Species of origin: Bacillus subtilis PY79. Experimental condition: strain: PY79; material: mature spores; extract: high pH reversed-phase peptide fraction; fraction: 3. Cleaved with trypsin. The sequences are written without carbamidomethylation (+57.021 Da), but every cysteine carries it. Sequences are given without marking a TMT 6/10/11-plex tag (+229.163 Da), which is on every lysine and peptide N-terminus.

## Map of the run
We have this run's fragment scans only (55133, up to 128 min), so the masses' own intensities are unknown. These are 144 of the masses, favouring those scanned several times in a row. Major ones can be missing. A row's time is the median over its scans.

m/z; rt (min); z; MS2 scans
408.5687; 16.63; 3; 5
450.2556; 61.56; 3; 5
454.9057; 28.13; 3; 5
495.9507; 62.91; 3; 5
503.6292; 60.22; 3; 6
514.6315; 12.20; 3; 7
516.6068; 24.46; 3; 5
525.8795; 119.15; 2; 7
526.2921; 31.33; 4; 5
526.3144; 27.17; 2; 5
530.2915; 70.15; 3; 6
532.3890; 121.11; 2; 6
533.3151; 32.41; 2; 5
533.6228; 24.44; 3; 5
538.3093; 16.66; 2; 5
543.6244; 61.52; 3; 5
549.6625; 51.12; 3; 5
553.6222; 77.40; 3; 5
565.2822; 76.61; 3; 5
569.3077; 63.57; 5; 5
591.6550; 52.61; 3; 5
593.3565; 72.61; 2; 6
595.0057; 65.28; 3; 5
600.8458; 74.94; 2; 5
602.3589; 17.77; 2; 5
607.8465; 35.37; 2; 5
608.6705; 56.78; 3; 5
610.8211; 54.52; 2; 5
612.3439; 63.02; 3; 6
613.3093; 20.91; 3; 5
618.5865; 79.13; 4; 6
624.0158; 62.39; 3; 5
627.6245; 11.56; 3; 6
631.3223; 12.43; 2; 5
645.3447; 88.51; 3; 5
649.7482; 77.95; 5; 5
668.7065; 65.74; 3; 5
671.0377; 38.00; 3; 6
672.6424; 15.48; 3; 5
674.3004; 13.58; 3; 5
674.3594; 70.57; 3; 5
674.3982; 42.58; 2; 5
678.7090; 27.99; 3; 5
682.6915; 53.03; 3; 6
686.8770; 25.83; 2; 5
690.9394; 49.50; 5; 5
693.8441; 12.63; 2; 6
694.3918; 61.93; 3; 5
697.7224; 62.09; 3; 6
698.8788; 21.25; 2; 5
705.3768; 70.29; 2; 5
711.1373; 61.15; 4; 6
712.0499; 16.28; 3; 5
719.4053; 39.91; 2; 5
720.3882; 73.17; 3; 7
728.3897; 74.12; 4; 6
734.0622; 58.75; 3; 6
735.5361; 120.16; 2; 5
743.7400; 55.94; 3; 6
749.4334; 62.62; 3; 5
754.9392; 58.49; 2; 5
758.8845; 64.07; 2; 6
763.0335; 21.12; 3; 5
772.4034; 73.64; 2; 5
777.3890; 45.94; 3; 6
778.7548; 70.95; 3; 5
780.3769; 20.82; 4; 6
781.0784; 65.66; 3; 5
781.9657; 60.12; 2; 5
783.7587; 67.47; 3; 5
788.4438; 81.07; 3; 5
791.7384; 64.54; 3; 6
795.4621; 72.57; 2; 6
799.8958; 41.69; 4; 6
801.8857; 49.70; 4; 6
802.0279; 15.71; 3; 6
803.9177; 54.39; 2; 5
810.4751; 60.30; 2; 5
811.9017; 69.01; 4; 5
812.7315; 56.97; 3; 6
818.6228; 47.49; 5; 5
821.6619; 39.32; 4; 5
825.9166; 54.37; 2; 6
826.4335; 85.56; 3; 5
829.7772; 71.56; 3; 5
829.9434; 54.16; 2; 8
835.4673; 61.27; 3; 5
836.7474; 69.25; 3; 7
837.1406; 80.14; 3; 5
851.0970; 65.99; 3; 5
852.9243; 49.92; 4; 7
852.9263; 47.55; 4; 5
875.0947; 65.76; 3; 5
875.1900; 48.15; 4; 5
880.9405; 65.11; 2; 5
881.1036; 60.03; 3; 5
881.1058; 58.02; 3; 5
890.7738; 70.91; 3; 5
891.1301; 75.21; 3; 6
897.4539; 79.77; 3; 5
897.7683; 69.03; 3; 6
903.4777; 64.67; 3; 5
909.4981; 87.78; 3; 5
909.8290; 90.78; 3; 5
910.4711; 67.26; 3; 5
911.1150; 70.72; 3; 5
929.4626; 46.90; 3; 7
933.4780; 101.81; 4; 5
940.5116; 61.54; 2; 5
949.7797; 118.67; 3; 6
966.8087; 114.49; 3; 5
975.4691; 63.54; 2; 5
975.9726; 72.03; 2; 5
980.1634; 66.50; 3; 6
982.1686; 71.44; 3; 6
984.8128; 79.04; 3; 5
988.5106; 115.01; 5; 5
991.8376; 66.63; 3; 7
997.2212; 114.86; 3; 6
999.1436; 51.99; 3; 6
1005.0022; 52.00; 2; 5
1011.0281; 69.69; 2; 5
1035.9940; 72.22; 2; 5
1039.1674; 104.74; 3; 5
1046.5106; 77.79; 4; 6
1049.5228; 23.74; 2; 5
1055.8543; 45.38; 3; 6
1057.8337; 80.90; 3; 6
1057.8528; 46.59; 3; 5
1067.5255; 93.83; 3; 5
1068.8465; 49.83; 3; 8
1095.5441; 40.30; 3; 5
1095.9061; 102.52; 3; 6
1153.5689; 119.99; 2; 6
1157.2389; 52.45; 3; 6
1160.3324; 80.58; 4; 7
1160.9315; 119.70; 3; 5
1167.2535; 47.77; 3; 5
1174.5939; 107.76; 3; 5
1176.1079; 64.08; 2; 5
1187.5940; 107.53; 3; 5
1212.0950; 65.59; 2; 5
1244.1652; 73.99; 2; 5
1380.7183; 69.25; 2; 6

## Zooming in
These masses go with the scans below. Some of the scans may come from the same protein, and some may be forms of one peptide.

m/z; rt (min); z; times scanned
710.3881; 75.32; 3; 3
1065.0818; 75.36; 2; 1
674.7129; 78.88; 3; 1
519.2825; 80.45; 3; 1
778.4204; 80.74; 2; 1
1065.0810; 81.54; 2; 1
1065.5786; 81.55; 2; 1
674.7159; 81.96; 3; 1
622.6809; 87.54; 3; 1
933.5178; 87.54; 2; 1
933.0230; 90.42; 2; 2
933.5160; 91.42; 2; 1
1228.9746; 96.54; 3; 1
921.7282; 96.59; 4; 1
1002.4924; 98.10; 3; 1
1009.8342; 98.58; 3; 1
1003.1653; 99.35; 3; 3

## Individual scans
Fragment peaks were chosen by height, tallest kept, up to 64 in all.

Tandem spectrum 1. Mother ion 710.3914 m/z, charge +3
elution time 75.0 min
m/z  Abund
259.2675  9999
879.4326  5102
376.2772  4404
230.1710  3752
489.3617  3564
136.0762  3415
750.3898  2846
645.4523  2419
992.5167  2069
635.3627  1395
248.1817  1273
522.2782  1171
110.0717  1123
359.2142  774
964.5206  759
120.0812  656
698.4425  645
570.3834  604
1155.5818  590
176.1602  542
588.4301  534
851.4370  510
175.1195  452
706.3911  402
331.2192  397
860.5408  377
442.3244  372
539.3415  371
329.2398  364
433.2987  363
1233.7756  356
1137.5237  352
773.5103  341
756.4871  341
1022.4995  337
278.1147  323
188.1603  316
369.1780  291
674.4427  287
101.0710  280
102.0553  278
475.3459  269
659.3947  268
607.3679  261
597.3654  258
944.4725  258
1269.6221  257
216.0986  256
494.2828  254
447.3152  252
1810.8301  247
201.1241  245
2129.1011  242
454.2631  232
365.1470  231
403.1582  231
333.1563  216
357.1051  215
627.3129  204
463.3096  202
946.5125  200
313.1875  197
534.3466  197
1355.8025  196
Sequence: EYLDEIYNSQGVLK, probability 0.99
Protein: Uncharacterized protein YybI (yybI, P37495) (or a close relative)
Peaks accounted for:
* 101.07 = Imm-Q
* 102.06 = Imm-E
* 136.08 = Imm-Y
* 216.10 = internal SQ
* 230.17 = intact tag
* 278.11 = internal YN
* 331.22 = a1
* 359.21 = b1
* 365.15 = internal YNS
* 376.28 = y1
* 489.36 = y2
* 494.28 = a2
* 522.28 = b2
* 588.43 = y3
* 607.37 = a3
* 635.36 = b3
* 645.45 = y4
* 750.39 = b4
* 756.49 = y5-NH3
* 773.51 = y5
* 851.44 = a5
* 860.54 = y6
* 879.43 = b5
* 964.52 = a6
* 992.52 = b6
* 1155.58 = b7
* 1269.62 = b8

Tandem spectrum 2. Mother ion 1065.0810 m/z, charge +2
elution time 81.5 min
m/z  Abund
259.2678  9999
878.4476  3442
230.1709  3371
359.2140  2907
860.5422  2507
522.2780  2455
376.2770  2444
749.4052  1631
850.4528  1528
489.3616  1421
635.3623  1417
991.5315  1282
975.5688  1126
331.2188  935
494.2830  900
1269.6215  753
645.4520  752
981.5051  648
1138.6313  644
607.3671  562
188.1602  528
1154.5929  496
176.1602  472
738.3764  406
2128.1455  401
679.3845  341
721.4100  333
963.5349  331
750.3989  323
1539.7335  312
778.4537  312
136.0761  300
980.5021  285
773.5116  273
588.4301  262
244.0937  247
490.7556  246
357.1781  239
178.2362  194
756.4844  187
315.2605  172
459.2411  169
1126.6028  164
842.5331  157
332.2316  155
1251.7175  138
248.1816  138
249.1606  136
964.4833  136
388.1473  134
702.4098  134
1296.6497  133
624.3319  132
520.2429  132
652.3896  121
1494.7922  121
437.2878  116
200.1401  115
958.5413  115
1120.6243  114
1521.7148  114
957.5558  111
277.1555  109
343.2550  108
Sequence: EYLNEIYNSQGVLK as its M+1 isotope, probability 0.80; else EYLDEIYNSQGVLK, probability 0.05
Protein: Uncharacterized protein YybI (yybI, P37495), if the peptide is right
Peaks accounted for, assuming the first:
* 136.08 = Imm-Y
* 230.17 = intact tag
* 244.09 = internal NE
* 249.16 = internal YL-CO
* 277.16 = internal YL
* 331.22 = a1
* 357.18 = internal LNE
* 359.21 = b1
* 376.28 = y1
* 489.36 = y2
* 494.28 = a2
* 520.24 = internal YLNE
* 522.28 = b2
* 588.43 = y3
* 607.37 = a3
* 635.36 = b3
* 645.45 = y4
* 721.41 = a4
* 749.41 = b4
* 756.48 = y5-NH3
* 773.51 = y5
* 842.53 = y6-H2O
* 850.45 = a5
* 860.54 = y6
* 878.45 = b5
* 957.56 = y7-NH3
* 963.53 = a6
* 991.53 = b6
* 1120.62 = y8-NH3
* 1126.60 = a7
* 1154.59 = b7

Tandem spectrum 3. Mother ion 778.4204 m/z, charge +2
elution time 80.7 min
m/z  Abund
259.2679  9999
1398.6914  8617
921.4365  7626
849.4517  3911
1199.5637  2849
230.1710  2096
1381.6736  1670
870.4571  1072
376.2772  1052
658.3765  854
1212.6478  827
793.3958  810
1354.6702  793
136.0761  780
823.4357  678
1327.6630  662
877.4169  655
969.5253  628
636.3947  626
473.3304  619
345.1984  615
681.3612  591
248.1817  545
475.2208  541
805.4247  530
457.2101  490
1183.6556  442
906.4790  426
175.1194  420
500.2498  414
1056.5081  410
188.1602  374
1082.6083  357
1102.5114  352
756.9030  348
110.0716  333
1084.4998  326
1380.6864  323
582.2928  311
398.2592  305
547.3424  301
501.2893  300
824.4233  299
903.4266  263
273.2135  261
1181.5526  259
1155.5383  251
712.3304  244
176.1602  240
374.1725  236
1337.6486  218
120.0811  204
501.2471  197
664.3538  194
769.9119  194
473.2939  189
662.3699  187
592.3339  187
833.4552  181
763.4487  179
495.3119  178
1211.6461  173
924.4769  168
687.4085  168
Sequence: DGVYELLAYQR, probability 0.90
Protein: Uncharacterized protein YybI (yybI, P37495)
Peaks accounted for:
* 136.08 = Imm-Y
* 175.12 = y1
* 230.17 = intact tag
* 345.20 = b1
* 473.29 = a3
* 501.29 = b3
* 664.35 = b4
* 763.45 = y6
* 769.91 = precursor-NH3 2+
* 793.40 = b5
* 906.48 = b6
* 1211.65 = y10

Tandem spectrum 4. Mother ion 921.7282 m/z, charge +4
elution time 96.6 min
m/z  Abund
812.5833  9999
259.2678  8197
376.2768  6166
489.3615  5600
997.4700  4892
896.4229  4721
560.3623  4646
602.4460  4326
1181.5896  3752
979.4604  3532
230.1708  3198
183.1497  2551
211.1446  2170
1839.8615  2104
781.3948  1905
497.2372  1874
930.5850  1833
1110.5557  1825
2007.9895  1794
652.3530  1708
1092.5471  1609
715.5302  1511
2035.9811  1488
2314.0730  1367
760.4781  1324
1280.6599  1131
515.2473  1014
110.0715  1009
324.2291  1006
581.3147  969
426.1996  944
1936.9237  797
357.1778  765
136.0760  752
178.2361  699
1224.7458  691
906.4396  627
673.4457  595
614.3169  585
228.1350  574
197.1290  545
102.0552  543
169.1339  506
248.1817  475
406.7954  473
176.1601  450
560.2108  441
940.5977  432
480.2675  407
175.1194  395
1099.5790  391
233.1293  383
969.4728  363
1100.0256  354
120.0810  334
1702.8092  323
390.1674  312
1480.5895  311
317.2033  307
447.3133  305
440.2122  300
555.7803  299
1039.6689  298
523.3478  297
Sequence: SYTAEDTLAVGSYDHPVYNSTEEIPLLLK, probability 0.90
Protein: Teichuronic acid biosynthesis protein TuaF (tuaF, O32269)
Peaks accounted for:
* 102.06 = Imm-E
* 110.07 = Imm-H
* 136.08 = Imm-Y
* 169.13 = internal PV-CO
* 183.15 = internal IP-CO
* 197.13 = internal PV
* 211.14 = internal IP
* 228.14 = internal AVG
* 230.17 = intact tag
* 317.20 = b1
* 324.23 = internal IPL
* 376.28 = y1
* 406.80 = y5 2+
* 480.27 = b2
* 489.36 = y2
* 581.31 = b3
* 602.45 = y3
* 652.35 = b4
* 715.53 = y4
* 781.39 = b5
* 812.58 = y5
* 896.42 = b6
* 969.47 = a7
* 979.46 = b7-H2O
* 997.47 = b7
* 1092.55 = b8-H2O
* 1100.03 = b18 2+
* 1110.56 = b8
* 1181.59 = b9
* 1280.66 = b10
* 1702.81 = b14
* 1839.86 = b15
* 1936.92 = b16
* 2007.99 = a17
* 2035.98 = b17

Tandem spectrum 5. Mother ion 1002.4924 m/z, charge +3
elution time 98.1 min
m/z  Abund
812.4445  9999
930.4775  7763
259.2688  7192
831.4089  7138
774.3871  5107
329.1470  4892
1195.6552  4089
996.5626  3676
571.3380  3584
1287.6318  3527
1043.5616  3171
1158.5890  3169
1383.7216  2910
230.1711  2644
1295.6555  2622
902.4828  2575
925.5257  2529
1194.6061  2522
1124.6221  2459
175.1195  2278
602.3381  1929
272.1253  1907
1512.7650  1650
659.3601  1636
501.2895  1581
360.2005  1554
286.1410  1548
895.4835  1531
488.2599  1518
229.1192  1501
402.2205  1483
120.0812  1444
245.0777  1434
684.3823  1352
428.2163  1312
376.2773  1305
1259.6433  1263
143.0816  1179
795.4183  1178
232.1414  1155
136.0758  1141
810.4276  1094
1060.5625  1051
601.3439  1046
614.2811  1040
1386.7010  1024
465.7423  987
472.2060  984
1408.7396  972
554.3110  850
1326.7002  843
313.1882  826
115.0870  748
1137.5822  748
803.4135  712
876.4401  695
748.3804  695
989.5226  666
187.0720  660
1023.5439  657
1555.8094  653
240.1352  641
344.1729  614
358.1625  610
Sequence: GDVTGDGVIDEVFLTGNQM(ox)PGSPLWR, probability 0.90
Protein: Uncharacterized protein YybI (yybI, P37495)
Peaks accounted for:
* 120.08 = Imm-F
* 175.12 = y1
* 229.12 = internal ID
* 230.17 = intact tag
* 245.08 = internal DE
* 272.13 = internal DGV
* 329.15 = internal GDGV
* 344.17 = y2-NH3
* 358.16 = internal IDE
* 402.22 = b2
* 501.29 = b3
* 554.31 = y4-NH3
* 571.34 = y4
* 602.34 = b4
* 659.36 = b5
* 774.39 = b6
* 795.42 = y7-NH3
* 803.41 = a7
* 812.44 = y7
* 831.41 = b7
* 895.48 = y8-CH4SO
* 902.48 = a8
* 930.48 = b8
* 1023.54 = y9-CH4SO
* 1043.56 = b9
* 1137.58 = y10-CH4SO
* 1158.59 = b10
* 1194.61 = y11-CH4SO
* 1259.64 = a11
* 1287.63 = b11
* 1295.66 = y12-CH4SO
* 1386.70 = b12
* 1408.74 = y13-CH4SO
* 1555.81 = y14-CH4SO

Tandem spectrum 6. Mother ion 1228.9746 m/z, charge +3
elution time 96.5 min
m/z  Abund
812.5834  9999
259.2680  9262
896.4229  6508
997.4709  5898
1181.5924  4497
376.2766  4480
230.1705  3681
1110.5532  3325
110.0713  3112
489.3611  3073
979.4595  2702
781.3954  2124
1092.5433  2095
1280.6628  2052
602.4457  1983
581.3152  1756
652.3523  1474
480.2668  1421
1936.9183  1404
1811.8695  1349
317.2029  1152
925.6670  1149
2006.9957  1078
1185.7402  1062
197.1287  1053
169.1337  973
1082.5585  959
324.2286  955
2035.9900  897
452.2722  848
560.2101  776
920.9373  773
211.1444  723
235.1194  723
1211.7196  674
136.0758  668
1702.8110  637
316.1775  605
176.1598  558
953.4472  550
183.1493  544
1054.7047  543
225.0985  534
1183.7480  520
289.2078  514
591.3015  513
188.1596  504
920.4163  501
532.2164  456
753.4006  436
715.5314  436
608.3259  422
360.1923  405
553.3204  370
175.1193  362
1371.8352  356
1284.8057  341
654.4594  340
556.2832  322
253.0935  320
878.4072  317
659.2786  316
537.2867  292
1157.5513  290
Sequence: SYTAEDTLAVGSYDHPVYNSTEEIPLLLK as its M+1 isotope, probability 0.80; else SYTAEDTLAVGSYDHPVYN(deam)STEEIPLLLK, probability 0.15
Protein: Teichuronic acid biosynthesis protein TuaF (tuaF, O32269)
Peaks accounted for, assuming the first:
* 110.07 = Imm-H
* 136.08 = Imm-Y
* 169.13 = internal PV-CO
* 183.15 = internal IP-CO
* 197.13 = internal PV
* 211.14 = internal IP
* 225.10 = internal DH-CO
* 230.17 = intact tag
* 235.12 = internal HP
* 253.09 = internal DH
* 289.21 = a1
* 317.20 = b1
* 324.23 = internal IPL
* 360.19 = internal PVY
* 376.28 = y1
* 452.27 = a2
* 480.27 = b2
* 489.36 = y2
* 553.32 = a3
* 581.32 = b3
* 602.45 = y3
* 652.35 = b4
* 715.53 = y4
* 753.40 = a5
* 781.40 = b5
* 812.58 = y5
* 878.41 = b6-H2O
* 896.42 = b6
* 925.67 = y6
* 979.46 = b7-H2O
* 997.47 = b7
* 1054.70 = y7
* 1082.56 = a8
* 1092.54 = b8-H2O
* 1110.55 = b8
* 1181.59 = b9
* 1183.75 = y8
* 1280.66 = b10
* 1284.81 = y9
* 1371.84 = y10
* 1702.81 = b14
* 1936.92 = b16
* 2035.99 = b17

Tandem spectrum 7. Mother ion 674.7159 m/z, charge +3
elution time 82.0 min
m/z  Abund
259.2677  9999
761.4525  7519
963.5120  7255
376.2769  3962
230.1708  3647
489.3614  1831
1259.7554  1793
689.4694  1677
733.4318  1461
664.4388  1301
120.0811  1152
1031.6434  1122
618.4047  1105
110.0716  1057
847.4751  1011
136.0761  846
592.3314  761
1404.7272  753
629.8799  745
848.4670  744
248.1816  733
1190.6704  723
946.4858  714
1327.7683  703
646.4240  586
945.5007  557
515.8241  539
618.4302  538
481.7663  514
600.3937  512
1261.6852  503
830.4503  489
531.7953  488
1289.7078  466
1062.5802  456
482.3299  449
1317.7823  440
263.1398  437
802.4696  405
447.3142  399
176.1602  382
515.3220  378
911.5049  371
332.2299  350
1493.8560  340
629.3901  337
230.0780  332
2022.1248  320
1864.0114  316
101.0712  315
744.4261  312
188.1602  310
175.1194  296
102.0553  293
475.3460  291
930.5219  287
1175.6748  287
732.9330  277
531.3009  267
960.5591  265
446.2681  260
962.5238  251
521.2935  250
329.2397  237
Sequence: RIFN(deam)SDVLNDELK, probability 0.99
Protein: Uncharacterized protein YybI (yybI, P37495)
Peaks accounted for:
* 102.06 = Imm-E
* 120.08 = Imm-F
* 230.08 = internal ND
* 230.17 = intact tag
* 376.28 = y1
* 482.33 = b2-NH3
* 489.36 = y2
* 531.80 = b7 2+
* 600.39 = y3-H2O
* 618.40 = y3
* 618.43 = a3
* 646.42 = b3
* 733.43 = y4
* 744.43 = b4-NH3
* 761.45 = b4
* 830.45 = y5-NH3
* 847.48 = y5
* 945.50 = b6-H2O
* 946.49 = b6-NH3
* 960.56 = y6
* 963.51 = b6
* 1062.58 = b7
* 1175.67 = b8
* 1261.69 = y9
* 1289.71 = b9
* 1404.73 = b10
* 2022.12 = precursor

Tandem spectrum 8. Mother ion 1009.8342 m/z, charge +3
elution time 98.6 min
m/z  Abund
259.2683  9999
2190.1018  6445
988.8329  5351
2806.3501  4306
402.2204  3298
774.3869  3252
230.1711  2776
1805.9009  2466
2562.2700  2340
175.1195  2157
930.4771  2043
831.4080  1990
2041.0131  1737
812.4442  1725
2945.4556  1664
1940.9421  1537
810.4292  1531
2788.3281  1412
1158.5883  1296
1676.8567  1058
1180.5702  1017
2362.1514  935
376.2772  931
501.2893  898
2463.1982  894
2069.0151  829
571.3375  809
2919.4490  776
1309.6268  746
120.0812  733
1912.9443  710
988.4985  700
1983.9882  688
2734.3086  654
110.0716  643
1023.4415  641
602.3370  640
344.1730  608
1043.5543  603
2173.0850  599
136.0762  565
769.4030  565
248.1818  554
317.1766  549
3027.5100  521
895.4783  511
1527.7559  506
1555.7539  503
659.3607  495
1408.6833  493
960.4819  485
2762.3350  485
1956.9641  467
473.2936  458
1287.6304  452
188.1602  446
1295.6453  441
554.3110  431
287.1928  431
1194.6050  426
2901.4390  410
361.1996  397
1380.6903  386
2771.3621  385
Against scan 5, this peptide measures about 22.03 Da heavier. The peaks in common include scan 5's b6, b7, b8, b9, b10, y1, y4 and y7.
Sequence: GDVTGDGVIDEVFLTGNQM(ox)PGSPLWR + a sodium ion in place of a proton (+21.982 Da) (site open), probability 0.90
Protein: Uncharacterized protein YybI (yybI, P37495)
Peaks accounted for:
* 120.08 = Imm-F
* 175.12 = y1
* 230.17 = intact tag
* 287.19 = b1
* 344.17 = y2-NH3
* 361.20 = y2
* 402.22 = b2
* 473.29 = a3
* 501.29 = b3
* 554.31 = y4-NH3
* 571.34 = y4
* 602.34 = b4
* 659.36 = b5
* 774.39 = b6
* 812.44 = y7
* 831.41 = b7
* 895.48 = y8-CH4SO
* 930.48 = b8
* 988.50 = precursor-CH4SO 3+
* 1043.55 = b9
* 1158.59 = b10
* 1194.61 = y11-CH4SO
* 1380.69 = a12
* 1408.68 = b12
* 1527.76 = a13
* 1555.75 = b13
* 1805.90 = y16-CH4SO
* 1912.94 = a17
* 1940.94 = b17
* 2041.01 = a18
* 2069.02 = b18
* 2190.10 = y20-CH4SO
* 2362.15 = y22-CH4SO
* 2463.20 = y23-CH4SO
* 2562.27 = y24-CH4SO

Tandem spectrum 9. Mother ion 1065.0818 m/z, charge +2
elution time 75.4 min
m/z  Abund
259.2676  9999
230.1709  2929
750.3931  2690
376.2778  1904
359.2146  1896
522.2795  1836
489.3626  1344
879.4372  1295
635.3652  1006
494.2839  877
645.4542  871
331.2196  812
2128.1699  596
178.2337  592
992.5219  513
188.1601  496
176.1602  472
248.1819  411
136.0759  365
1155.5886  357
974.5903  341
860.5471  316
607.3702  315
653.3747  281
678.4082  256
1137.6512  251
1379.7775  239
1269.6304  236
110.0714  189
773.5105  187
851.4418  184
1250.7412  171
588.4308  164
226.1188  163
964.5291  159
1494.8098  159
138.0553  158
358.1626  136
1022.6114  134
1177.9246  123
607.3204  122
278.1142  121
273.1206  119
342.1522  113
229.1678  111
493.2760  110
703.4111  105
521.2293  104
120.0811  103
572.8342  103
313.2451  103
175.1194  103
Same neutral mass as scan 1, at another charge and at about the same time. The peaks in common include that scan's b7, b8, y1, y2, y3, y4, y5 and y6.
Sequence: EYLDEIYNSQGVLK, probability 0.99
Protein: Uncharacterized protein YybI (yybI, P37495) (or a close relative)
Peaks accounted for:
* 136.08 = Imm-Y
* 230.17 = intact tag
* 273.12 = internal SQG
* 278.11 = internal YN
* 331.22 = a1
* 358.16 = internal LDE
* 359.21 = b1
* 376.28 = y1
* 489.36 = y2
* 494.28 = a2
* 521.23 = internal YLDE
* 522.28 = b2
* 588.43 = y3
* 607.37 = a3
* 635.37 = b3
* 645.45 = y4
* 750.39 = b4
* 773.51 = y5
* 851.44 = a5
* 860.55 = y6
* 879.44 = b5
* 964.53 = a6
* 974.59 = y7
* 992.52 = b6
* 1137.65 = y8
* 1155.59 = b7
* 1250.74 = y9
* 1269.63 = b8
* 1379.78 = y10
* 1494.81 = y11

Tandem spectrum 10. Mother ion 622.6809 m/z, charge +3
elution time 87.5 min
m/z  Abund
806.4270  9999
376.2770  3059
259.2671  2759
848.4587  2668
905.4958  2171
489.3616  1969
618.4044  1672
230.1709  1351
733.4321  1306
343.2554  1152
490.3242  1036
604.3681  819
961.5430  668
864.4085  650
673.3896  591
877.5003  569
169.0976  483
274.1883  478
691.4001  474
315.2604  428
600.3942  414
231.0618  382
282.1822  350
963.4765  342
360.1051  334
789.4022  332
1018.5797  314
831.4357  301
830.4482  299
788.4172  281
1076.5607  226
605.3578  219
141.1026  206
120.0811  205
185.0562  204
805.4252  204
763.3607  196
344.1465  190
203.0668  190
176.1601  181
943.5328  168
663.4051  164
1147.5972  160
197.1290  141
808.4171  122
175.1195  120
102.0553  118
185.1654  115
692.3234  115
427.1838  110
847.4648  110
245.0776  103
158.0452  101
Relative to scan 7, this peptide measures about 156.11 Da lighter. Recurring here: scan 7's y1, y2, y3 and y4. Moved by the same mass: scan 7's b3 to 490.32 (b2 here).
Sequence: IFNSDVLN(deam)DELK, probability 0.99
Protein: Uncharacterized protein YybI (yybI, P37495)
Peaks accounted for:
* 102.06 = Imm-E
* 120.08 = Imm-F
* 185.06 = internal SD-H2O
* 203.07 = internal SD
* 230.17 = intact tag
* 231.06 = internal N(deam)D
* 245.08 = internal DE
* 315.26 = a1
* 343.26 = b1
* 344.15 = internal LN(deam)D
* 360.11 = internal N(deam)DE
* 376.28 = y1
* 489.36 = y2
* 490.32 = b2
* 600.39 = y3-H2O
* 604.37 = b3
* 618.40 = y3
* 663.41 = a4
* 673.39 = b4-H2O
* 691.40 = b4
* 733.43 = y4
* 788.42 = b5-H2O
* 789.40 = b5-NH3
* 806.43 = b5
* 830.45 = y5-H2O
* 831.44 = y5-NH3
* 848.46 = y5
* 877.50 = a6
* 905.50 = b6
* 943.53 = y6-H2O
* 961.54 = y6
* 1018.58 = b7

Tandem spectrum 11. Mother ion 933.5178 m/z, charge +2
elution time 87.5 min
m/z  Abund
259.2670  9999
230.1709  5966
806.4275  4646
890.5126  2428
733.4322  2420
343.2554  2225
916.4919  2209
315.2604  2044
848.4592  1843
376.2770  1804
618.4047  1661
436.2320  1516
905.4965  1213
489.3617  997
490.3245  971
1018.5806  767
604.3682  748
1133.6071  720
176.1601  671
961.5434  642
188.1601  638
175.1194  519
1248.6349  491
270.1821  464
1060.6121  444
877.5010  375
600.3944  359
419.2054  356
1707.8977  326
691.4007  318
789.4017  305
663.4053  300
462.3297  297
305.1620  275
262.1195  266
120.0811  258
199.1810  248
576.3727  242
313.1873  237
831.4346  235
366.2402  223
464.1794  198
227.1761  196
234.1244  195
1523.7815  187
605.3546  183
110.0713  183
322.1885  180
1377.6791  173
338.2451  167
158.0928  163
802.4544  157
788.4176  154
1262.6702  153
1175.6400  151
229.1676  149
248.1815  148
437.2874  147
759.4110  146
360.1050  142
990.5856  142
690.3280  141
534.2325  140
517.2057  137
The same neutral mass as scan 10, at another charge and at about the same time. The peaks in common include that scan's b6, b7, y1, y2, y3, y4, y5 and y6.
Sequence: IFNSDVLN(deam)DELK, probability 0.99
Protein: Uncharacterized protein YybI (yybI, P37495)
Peaks accounted for:
* 120.08 = Imm-F
* 230.17 = intact tag
* 234.12 = internal FN-CO
* 262.12 = internal FN
* 315.26 = a1
* 343.26 = b1
* 360.11 = internal N(deam)DE
* 376.28 = y1
* 462.33 = a2
* 464.18 = internal FNSD
* 489.36 = y2
* 490.32 = b2
* 576.37 = a3
* 600.39 = y3-H2O
* 604.37 = b3
* 618.40 = y3
* 663.41 = a4
* 691.40 = b4
* 733.43 = y4
* 788.42 = b5-H2O
* 789.40 = b5-NH3
* 806.43 = b5
* 831.43 = y5-NH3
* 848.46 = y5
* 877.50 = a6
* 905.50 = b6
* 961.54 = y6
* 990.59 = a7
* 1018.58 = b7
* 1060.61 = y7
* 1133.61 = b8
* 1175.64 = y8
* 1248.63 = b9
* 1262.67 = y9
* 1377.68 = b10
* 1523.78 = y11

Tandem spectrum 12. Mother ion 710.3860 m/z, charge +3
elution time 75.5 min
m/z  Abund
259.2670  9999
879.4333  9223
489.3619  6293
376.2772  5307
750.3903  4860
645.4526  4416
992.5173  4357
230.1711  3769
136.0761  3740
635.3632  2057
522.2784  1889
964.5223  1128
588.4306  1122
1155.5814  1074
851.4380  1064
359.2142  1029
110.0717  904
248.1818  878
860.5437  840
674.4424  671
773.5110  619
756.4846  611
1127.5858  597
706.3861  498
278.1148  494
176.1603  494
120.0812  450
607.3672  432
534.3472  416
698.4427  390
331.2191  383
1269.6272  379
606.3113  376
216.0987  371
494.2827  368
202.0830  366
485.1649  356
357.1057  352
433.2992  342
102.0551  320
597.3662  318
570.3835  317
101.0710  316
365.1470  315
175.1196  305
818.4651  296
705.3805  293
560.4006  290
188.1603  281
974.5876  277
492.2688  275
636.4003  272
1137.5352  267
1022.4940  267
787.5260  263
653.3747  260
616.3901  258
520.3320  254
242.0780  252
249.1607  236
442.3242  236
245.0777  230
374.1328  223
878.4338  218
The same neutral mass as scan 9, at another charge and at about the same time. Recurring here: scan 9's b8, y1, y2, y3, y4, y5, y6 and y7.
Sequence: EYLDEIYNSQGVLK, probability 0.99
Protein: Uncharacterized protein YybI (yybI, P37495) (or a close relative)
Peaks accounted for:
* 101.07 = Imm-Q
* 102.06 = Imm-E
* 136.08 = Imm-Y
* 202.08 = internal NS
* 216.10 = internal SQ
* 230.17 = intact tag
* 245.08 = internal DE
* 278.11 = internal YN
* 331.22 = a1
* 359.21 = b1
* 365.15 = internal YNS
* 376.28 = y1
* 489.36 = y2
* 494.28 = a2
* 522.28 = b2
* 588.43 = y3
* 607.37 = a3
* 635.36 = b3
* 645.45 = y4
* 750.39 = b4
* 756.48 = y5-NH3
* 773.51 = y5
* 851.44 = a5
* 860.54 = y6
* 879.43 = b5
* 964.52 = a6
* 974.59 = y7
* 992.52 = b6
* 1127.59 = a7
* 1155.58 = b7
* 1269.63 = b8

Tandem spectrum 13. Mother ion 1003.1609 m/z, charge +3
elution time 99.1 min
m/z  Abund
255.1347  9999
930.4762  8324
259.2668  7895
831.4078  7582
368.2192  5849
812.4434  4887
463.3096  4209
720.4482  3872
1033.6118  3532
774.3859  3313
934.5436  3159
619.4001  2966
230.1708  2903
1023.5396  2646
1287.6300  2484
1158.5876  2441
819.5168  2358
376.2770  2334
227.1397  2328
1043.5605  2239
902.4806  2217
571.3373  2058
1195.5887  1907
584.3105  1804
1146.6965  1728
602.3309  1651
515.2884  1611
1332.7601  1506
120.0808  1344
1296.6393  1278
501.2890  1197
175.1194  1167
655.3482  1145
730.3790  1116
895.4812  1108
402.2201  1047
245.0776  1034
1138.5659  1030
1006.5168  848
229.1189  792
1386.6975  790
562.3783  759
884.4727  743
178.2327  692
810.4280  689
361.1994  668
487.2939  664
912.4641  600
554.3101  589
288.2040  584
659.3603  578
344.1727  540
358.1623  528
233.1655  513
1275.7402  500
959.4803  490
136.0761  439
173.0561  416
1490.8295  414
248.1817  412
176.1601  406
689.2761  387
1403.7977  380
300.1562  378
Sequence: GDVTGDGVIDEVFLTGN(deam)QM(ox)PGSPLWR as its M+1 isotope, probability 0.65; else GDVTGDGVIDEVFLTGNQ(deam)M(ox)PGSPLWR as its M+1 isotope, probability 0.20
Protein: Uncharacterized protein YybI (yybI, P37495)
Peaks accounted for, assuming the first:
* 120.08 = Imm-F
* 175.12 = y1
* 230.17 = intact tag
* 344.17 = y2-NH3
* 358.16 = internal IDE
* 361.20 = y2
* 402.22 = b2
* 501.29 = b3
* 554.31 = y4-NH3
* 571.34 = y4
* 602.33 = b4
* 659.36 = b5
* 774.39 = b6
* 812.44 = y7
* 831.41 = b7
* 895.48 = y8-CH4SO
* 902.48 = a8
* 912.46 = b8-H2O
* 930.48 = b8
* 959.48 = y8
* 1023.54 = y9-CH4SO
* 1043.56 = b9
* 1138.57 = y10-CH4SO
* 1158.59 = b10
* 1195.59 = y11-CH4SO
* 1287.63 = b11
* 1296.64 = y12-CH4SO
* 1386.70 = b12

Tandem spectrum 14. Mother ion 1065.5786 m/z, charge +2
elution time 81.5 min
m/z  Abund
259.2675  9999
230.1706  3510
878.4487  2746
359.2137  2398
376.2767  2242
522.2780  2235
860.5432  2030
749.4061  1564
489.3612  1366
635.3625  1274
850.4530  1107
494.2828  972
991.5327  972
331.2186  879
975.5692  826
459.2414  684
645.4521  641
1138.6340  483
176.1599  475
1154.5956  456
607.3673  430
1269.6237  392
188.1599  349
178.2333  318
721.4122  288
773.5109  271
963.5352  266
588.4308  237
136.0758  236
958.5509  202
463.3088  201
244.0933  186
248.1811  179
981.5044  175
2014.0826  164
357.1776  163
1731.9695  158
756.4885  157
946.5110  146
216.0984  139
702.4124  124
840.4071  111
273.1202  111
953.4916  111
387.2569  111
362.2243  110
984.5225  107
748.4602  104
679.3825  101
Sequence: EYLNEIYN(deam)SQGVLK as its M+1 isotope, probability 0.90
Protein: Uncharacterized protein YybI (yybI, P37495)
Peaks accounted for:
* 136.08 = Imm-Y
* 216.10 = internal SQ
* 230.17 = intact tag
* 244.09 = internal NE
* 273.12 = internal SQG
* 331.22 = a1
* 357.18 = internal LNE
* 359.21 = b1
* 376.28 = y1
* 489.36 = y2
* 494.28 = a2
* 522.28 = b2
* 588.43 = y3
* 607.37 = a3
* 635.36 = b3
* 645.45 = y4
* 721.41 = a4
* 749.41 = b4
* 756.49 = y5-NH3
* 773.51 = y5
* 850.45 = a5
* 860.54 = y6
* 878.45 = b5
* 958.55 = y7-NH3
* 963.54 = a6
* 975.57 = y7
* 991.53 = b6
* 1138.63 = y8
* 1154.60 = b7
* 1269.62 = b8

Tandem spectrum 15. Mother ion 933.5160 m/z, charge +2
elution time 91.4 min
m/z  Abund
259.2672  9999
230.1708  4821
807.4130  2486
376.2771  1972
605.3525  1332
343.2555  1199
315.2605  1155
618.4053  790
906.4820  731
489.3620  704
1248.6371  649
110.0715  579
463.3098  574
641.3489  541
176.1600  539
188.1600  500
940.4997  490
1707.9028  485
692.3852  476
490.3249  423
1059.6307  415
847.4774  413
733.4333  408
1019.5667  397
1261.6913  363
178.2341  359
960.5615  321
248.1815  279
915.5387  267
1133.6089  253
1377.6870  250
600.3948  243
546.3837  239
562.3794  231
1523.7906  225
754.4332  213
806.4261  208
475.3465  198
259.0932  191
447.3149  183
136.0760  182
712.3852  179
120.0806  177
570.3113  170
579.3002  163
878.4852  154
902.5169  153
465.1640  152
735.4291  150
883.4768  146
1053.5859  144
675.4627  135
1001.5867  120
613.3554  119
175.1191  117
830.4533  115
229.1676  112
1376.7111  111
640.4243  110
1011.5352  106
Same neutral mass as scan 10, at another charge, but 4 min later. A modification may sit on another residue here, which would move the fragments between the two sites. Recurring here: scan 10's b1, b2, y1, y2, y3 and y4.
Sequence: IFN(deam)SDVLNDELK, probability 0.99
Protein: Uncharacterized protein YybI (yybI, P37495)
Peaks accounted for:
* 120.08 = Imm-F
* 230.17 = intact tag
* 315.26 = a1
* 343.26 = b1
* 376.28 = y1
* 465.16 = internal FN(deam)SD
* 489.36 = y2
* 490.32 = b2
* 600.39 = y3-H2O
* 605.35 = b3
* 618.41 = y3
* 692.39 = b4
* 733.43 = y4
* 807.41 = b5
* 830.45 = y5-NH3
* 847.48 = y5
* 878.49 = a6
* 906.48 = b6
* 960.56 = y6
* 1019.57 = b7
* 1059.63 = y7
* 1133.61 = b8
* 1248.64 = b9
* 1261.69 = y9
* 1376.71 = y10
* 1377.69 = b10
* 1523.79 = y11

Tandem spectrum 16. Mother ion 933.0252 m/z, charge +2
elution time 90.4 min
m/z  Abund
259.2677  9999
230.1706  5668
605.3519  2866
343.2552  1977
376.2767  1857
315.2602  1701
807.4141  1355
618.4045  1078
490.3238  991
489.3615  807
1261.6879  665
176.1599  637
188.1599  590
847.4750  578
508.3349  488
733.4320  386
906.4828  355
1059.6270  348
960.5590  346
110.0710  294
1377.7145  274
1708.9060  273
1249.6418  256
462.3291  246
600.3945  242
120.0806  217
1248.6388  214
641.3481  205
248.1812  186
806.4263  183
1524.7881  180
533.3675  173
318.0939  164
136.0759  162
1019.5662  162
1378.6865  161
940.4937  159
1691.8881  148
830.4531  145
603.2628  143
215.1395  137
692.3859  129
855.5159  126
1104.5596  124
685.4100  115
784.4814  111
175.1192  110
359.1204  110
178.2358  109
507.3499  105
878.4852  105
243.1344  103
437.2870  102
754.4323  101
Compared with scan 15, the neutral mass is about 0.98 Da lighter. Shared peaks include scan 15's y1, y2, y3, y4, y5, y6, y7 and y9. Moved by the same mass: that scan's b5 to 806.43.
Sequence: IFNSDVLNDELK, probability 0.99
Protein: Uncharacterized protein YybI (yybI, P37495)
Peaks accounted for:
* 120.08 = Imm-F
* 230.17 = intact tag
* 315.26 = a1
* 343.26 = b1
* 359.12 = internal NDE
* 376.28 = y1
* 462.33 = a2
* 489.36 = y2
* 490.32 = b2
* 600.39 = y3-H2O
* 618.40 = y3
* 733.43 = y4
* 806.43 = b5
* 830.45 = y5-NH3
* 847.48 = y5
* 960.56 = y6
* 1059.63 = y7
* 1261.69 = y9

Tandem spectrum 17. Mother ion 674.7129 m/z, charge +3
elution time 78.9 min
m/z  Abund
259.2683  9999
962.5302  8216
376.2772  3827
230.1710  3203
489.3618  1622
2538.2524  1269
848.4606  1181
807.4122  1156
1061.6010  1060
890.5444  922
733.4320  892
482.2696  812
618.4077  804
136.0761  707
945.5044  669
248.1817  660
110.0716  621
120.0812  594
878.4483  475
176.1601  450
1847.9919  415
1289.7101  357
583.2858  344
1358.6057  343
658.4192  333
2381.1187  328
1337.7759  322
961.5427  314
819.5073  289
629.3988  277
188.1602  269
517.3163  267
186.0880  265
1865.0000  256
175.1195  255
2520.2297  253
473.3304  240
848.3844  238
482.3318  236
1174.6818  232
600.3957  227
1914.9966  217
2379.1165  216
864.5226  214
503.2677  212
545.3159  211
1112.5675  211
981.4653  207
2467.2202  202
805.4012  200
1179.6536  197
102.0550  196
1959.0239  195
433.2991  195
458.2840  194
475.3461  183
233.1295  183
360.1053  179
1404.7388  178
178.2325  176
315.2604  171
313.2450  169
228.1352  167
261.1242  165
The same precursor as scan 7, but 3 min earlier. A modification may sit on another residue here, which would move the fragments between the two sites. Shared peaks include scan 7's b9, b10, y1, y2, y3 and y4.
Sequence: RIFNSDVLN(deam)DELK, probability 0.99
Protein: Uncharacterized protein YybI (yybI, P37495)
Peaks accounted for:
* 102.06 = Imm-E
* 120.08 = Imm-F
* 230.17 = intact tag
* 360.11 = internal N(deam)DE
* 376.28 = y1
* 482.33 = b2-NH3
* 489.36 = y2
* 600.40 = y3-H2O
* 618.41 = y3
* 629.40 = b3-NH3
* 733.43 = y4
* 848.46 = y5
* 945.50 = b6-NH3
* 961.54 = y6
* 962.53 = b6
* 1061.60 = b7
* 1174.68 = b8
* 1289.71 = b9
* 1404.74 = b10

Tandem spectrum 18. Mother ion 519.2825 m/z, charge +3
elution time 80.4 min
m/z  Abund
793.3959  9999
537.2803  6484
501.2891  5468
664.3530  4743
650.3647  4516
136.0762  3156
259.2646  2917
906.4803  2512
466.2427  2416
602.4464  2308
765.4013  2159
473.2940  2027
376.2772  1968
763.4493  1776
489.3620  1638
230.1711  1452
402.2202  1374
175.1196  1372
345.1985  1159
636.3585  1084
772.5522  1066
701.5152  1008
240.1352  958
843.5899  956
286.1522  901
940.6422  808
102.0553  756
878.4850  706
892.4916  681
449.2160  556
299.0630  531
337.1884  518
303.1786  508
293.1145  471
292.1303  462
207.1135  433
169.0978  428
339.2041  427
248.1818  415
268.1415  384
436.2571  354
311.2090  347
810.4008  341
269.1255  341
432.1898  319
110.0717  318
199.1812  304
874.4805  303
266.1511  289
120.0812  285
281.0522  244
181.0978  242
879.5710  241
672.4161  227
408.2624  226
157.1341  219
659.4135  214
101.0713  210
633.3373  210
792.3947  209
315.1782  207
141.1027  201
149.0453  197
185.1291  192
Same neutral mass as scan 3, in a different charge state and at about the same time. Shared peaks include scan 3's b1, b3, b4, b5, b6, y1 and y6.
Sequence: DGVYELLAYQR, probability 0.99
Protein: Uncharacterized protein YybI (yybI, P37495)
Peaks accounted for:
* 101.07 = Imm-Q
* 102.06 = Imm-E
* 136.08 = Imm-Y
* 157.13 = internal LA-CO
* 175.12 = y1
* 185.13 = internal LA
* 230.17 = intact tag
* 286.15 = y2-NH3
* 292.13 = internal YQ
* 293.11 = internal YE
* 303.18 = y2
* 345.20 = b1
* 402.22 = b2
* 449.22 = y3-NH3
* 466.24 = y3
* 473.29 = a3
* 501.29 = b3
* 537.28 = y4
* 633.34 = y5-NH3
* 636.36 = a4
* 650.36 = y5
* 664.35 = b4
* 763.45 = y6
* 765.40 = a5
* 793.40 = b5
* 874.48 = y7-H2O
* 878.49 = a6
* 892.49 = y7
* 906.48 = b6

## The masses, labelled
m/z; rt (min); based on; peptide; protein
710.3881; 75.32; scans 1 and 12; EYLDEIYNSQGVLK; yybI (or a close relative)
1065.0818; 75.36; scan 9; EYLDEIYNSQGVLK; yybI (or a close relative)
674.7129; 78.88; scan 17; RIFNSDVLN(deam)DELK; yybI
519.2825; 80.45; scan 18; DGVYELLAYQR; yybI
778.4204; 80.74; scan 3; DGVYELLAYQR; yybI
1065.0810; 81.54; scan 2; EYLNEIYNSQGVLK as its M+1 isotope (uncertain); yybI, if the peptide is right
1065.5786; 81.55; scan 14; EYLNEIYN(deam)SQGVLK as its M+1 isotope; yybI
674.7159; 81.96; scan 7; RIFN(deam)SDVLNDELK; yybI
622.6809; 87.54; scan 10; IFNSDVLN(deam)DELK; yybI
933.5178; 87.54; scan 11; IFNSDVLN(deam)DELK; yybI
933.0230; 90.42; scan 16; IFNSDVLNDELK; yybI
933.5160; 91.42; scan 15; IFN(deam)SDVLNDELK; yybI
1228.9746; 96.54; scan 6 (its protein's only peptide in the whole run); SYTAEDTLAVGSYDHPVYNSTEEIPLLLK as its M+1 isotope (uncertain); tuaF (rests on one peptide)
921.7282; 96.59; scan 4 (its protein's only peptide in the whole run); SYTAEDTLAVGSYDHPVYNSTEEIPLLLK; tuaF (rests on one peptide)
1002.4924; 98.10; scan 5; GDVTGDGVIDEVFLTGNQM(ox)PGSPLWR; yybI
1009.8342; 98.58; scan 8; GDVTGDGVIDEVFLTGNQM(ox)PGSPLWR, carrying a sodium ion in place of a proton (+21.982 Da) at an undetermined site; yybI
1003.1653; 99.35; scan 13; GDVTGDGVIDEVFLTGN(deam)QM(ox)PGSPLWR as its M+1 isotope (uncertain); yybI

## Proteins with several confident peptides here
- Scans 1, 3, 5, 7, 8, 9, 10, 11, 12, 13, 14, 15, 16, 17 and 18: 6 peptides of Uncharacterized protein YybI (yybI, P37495). These scans cover residues 41-66, 135-147, 179-192 and 213-223 of its 262 residues. 1 of the peptides could also come from a close relative. Scan 2 may belong here too.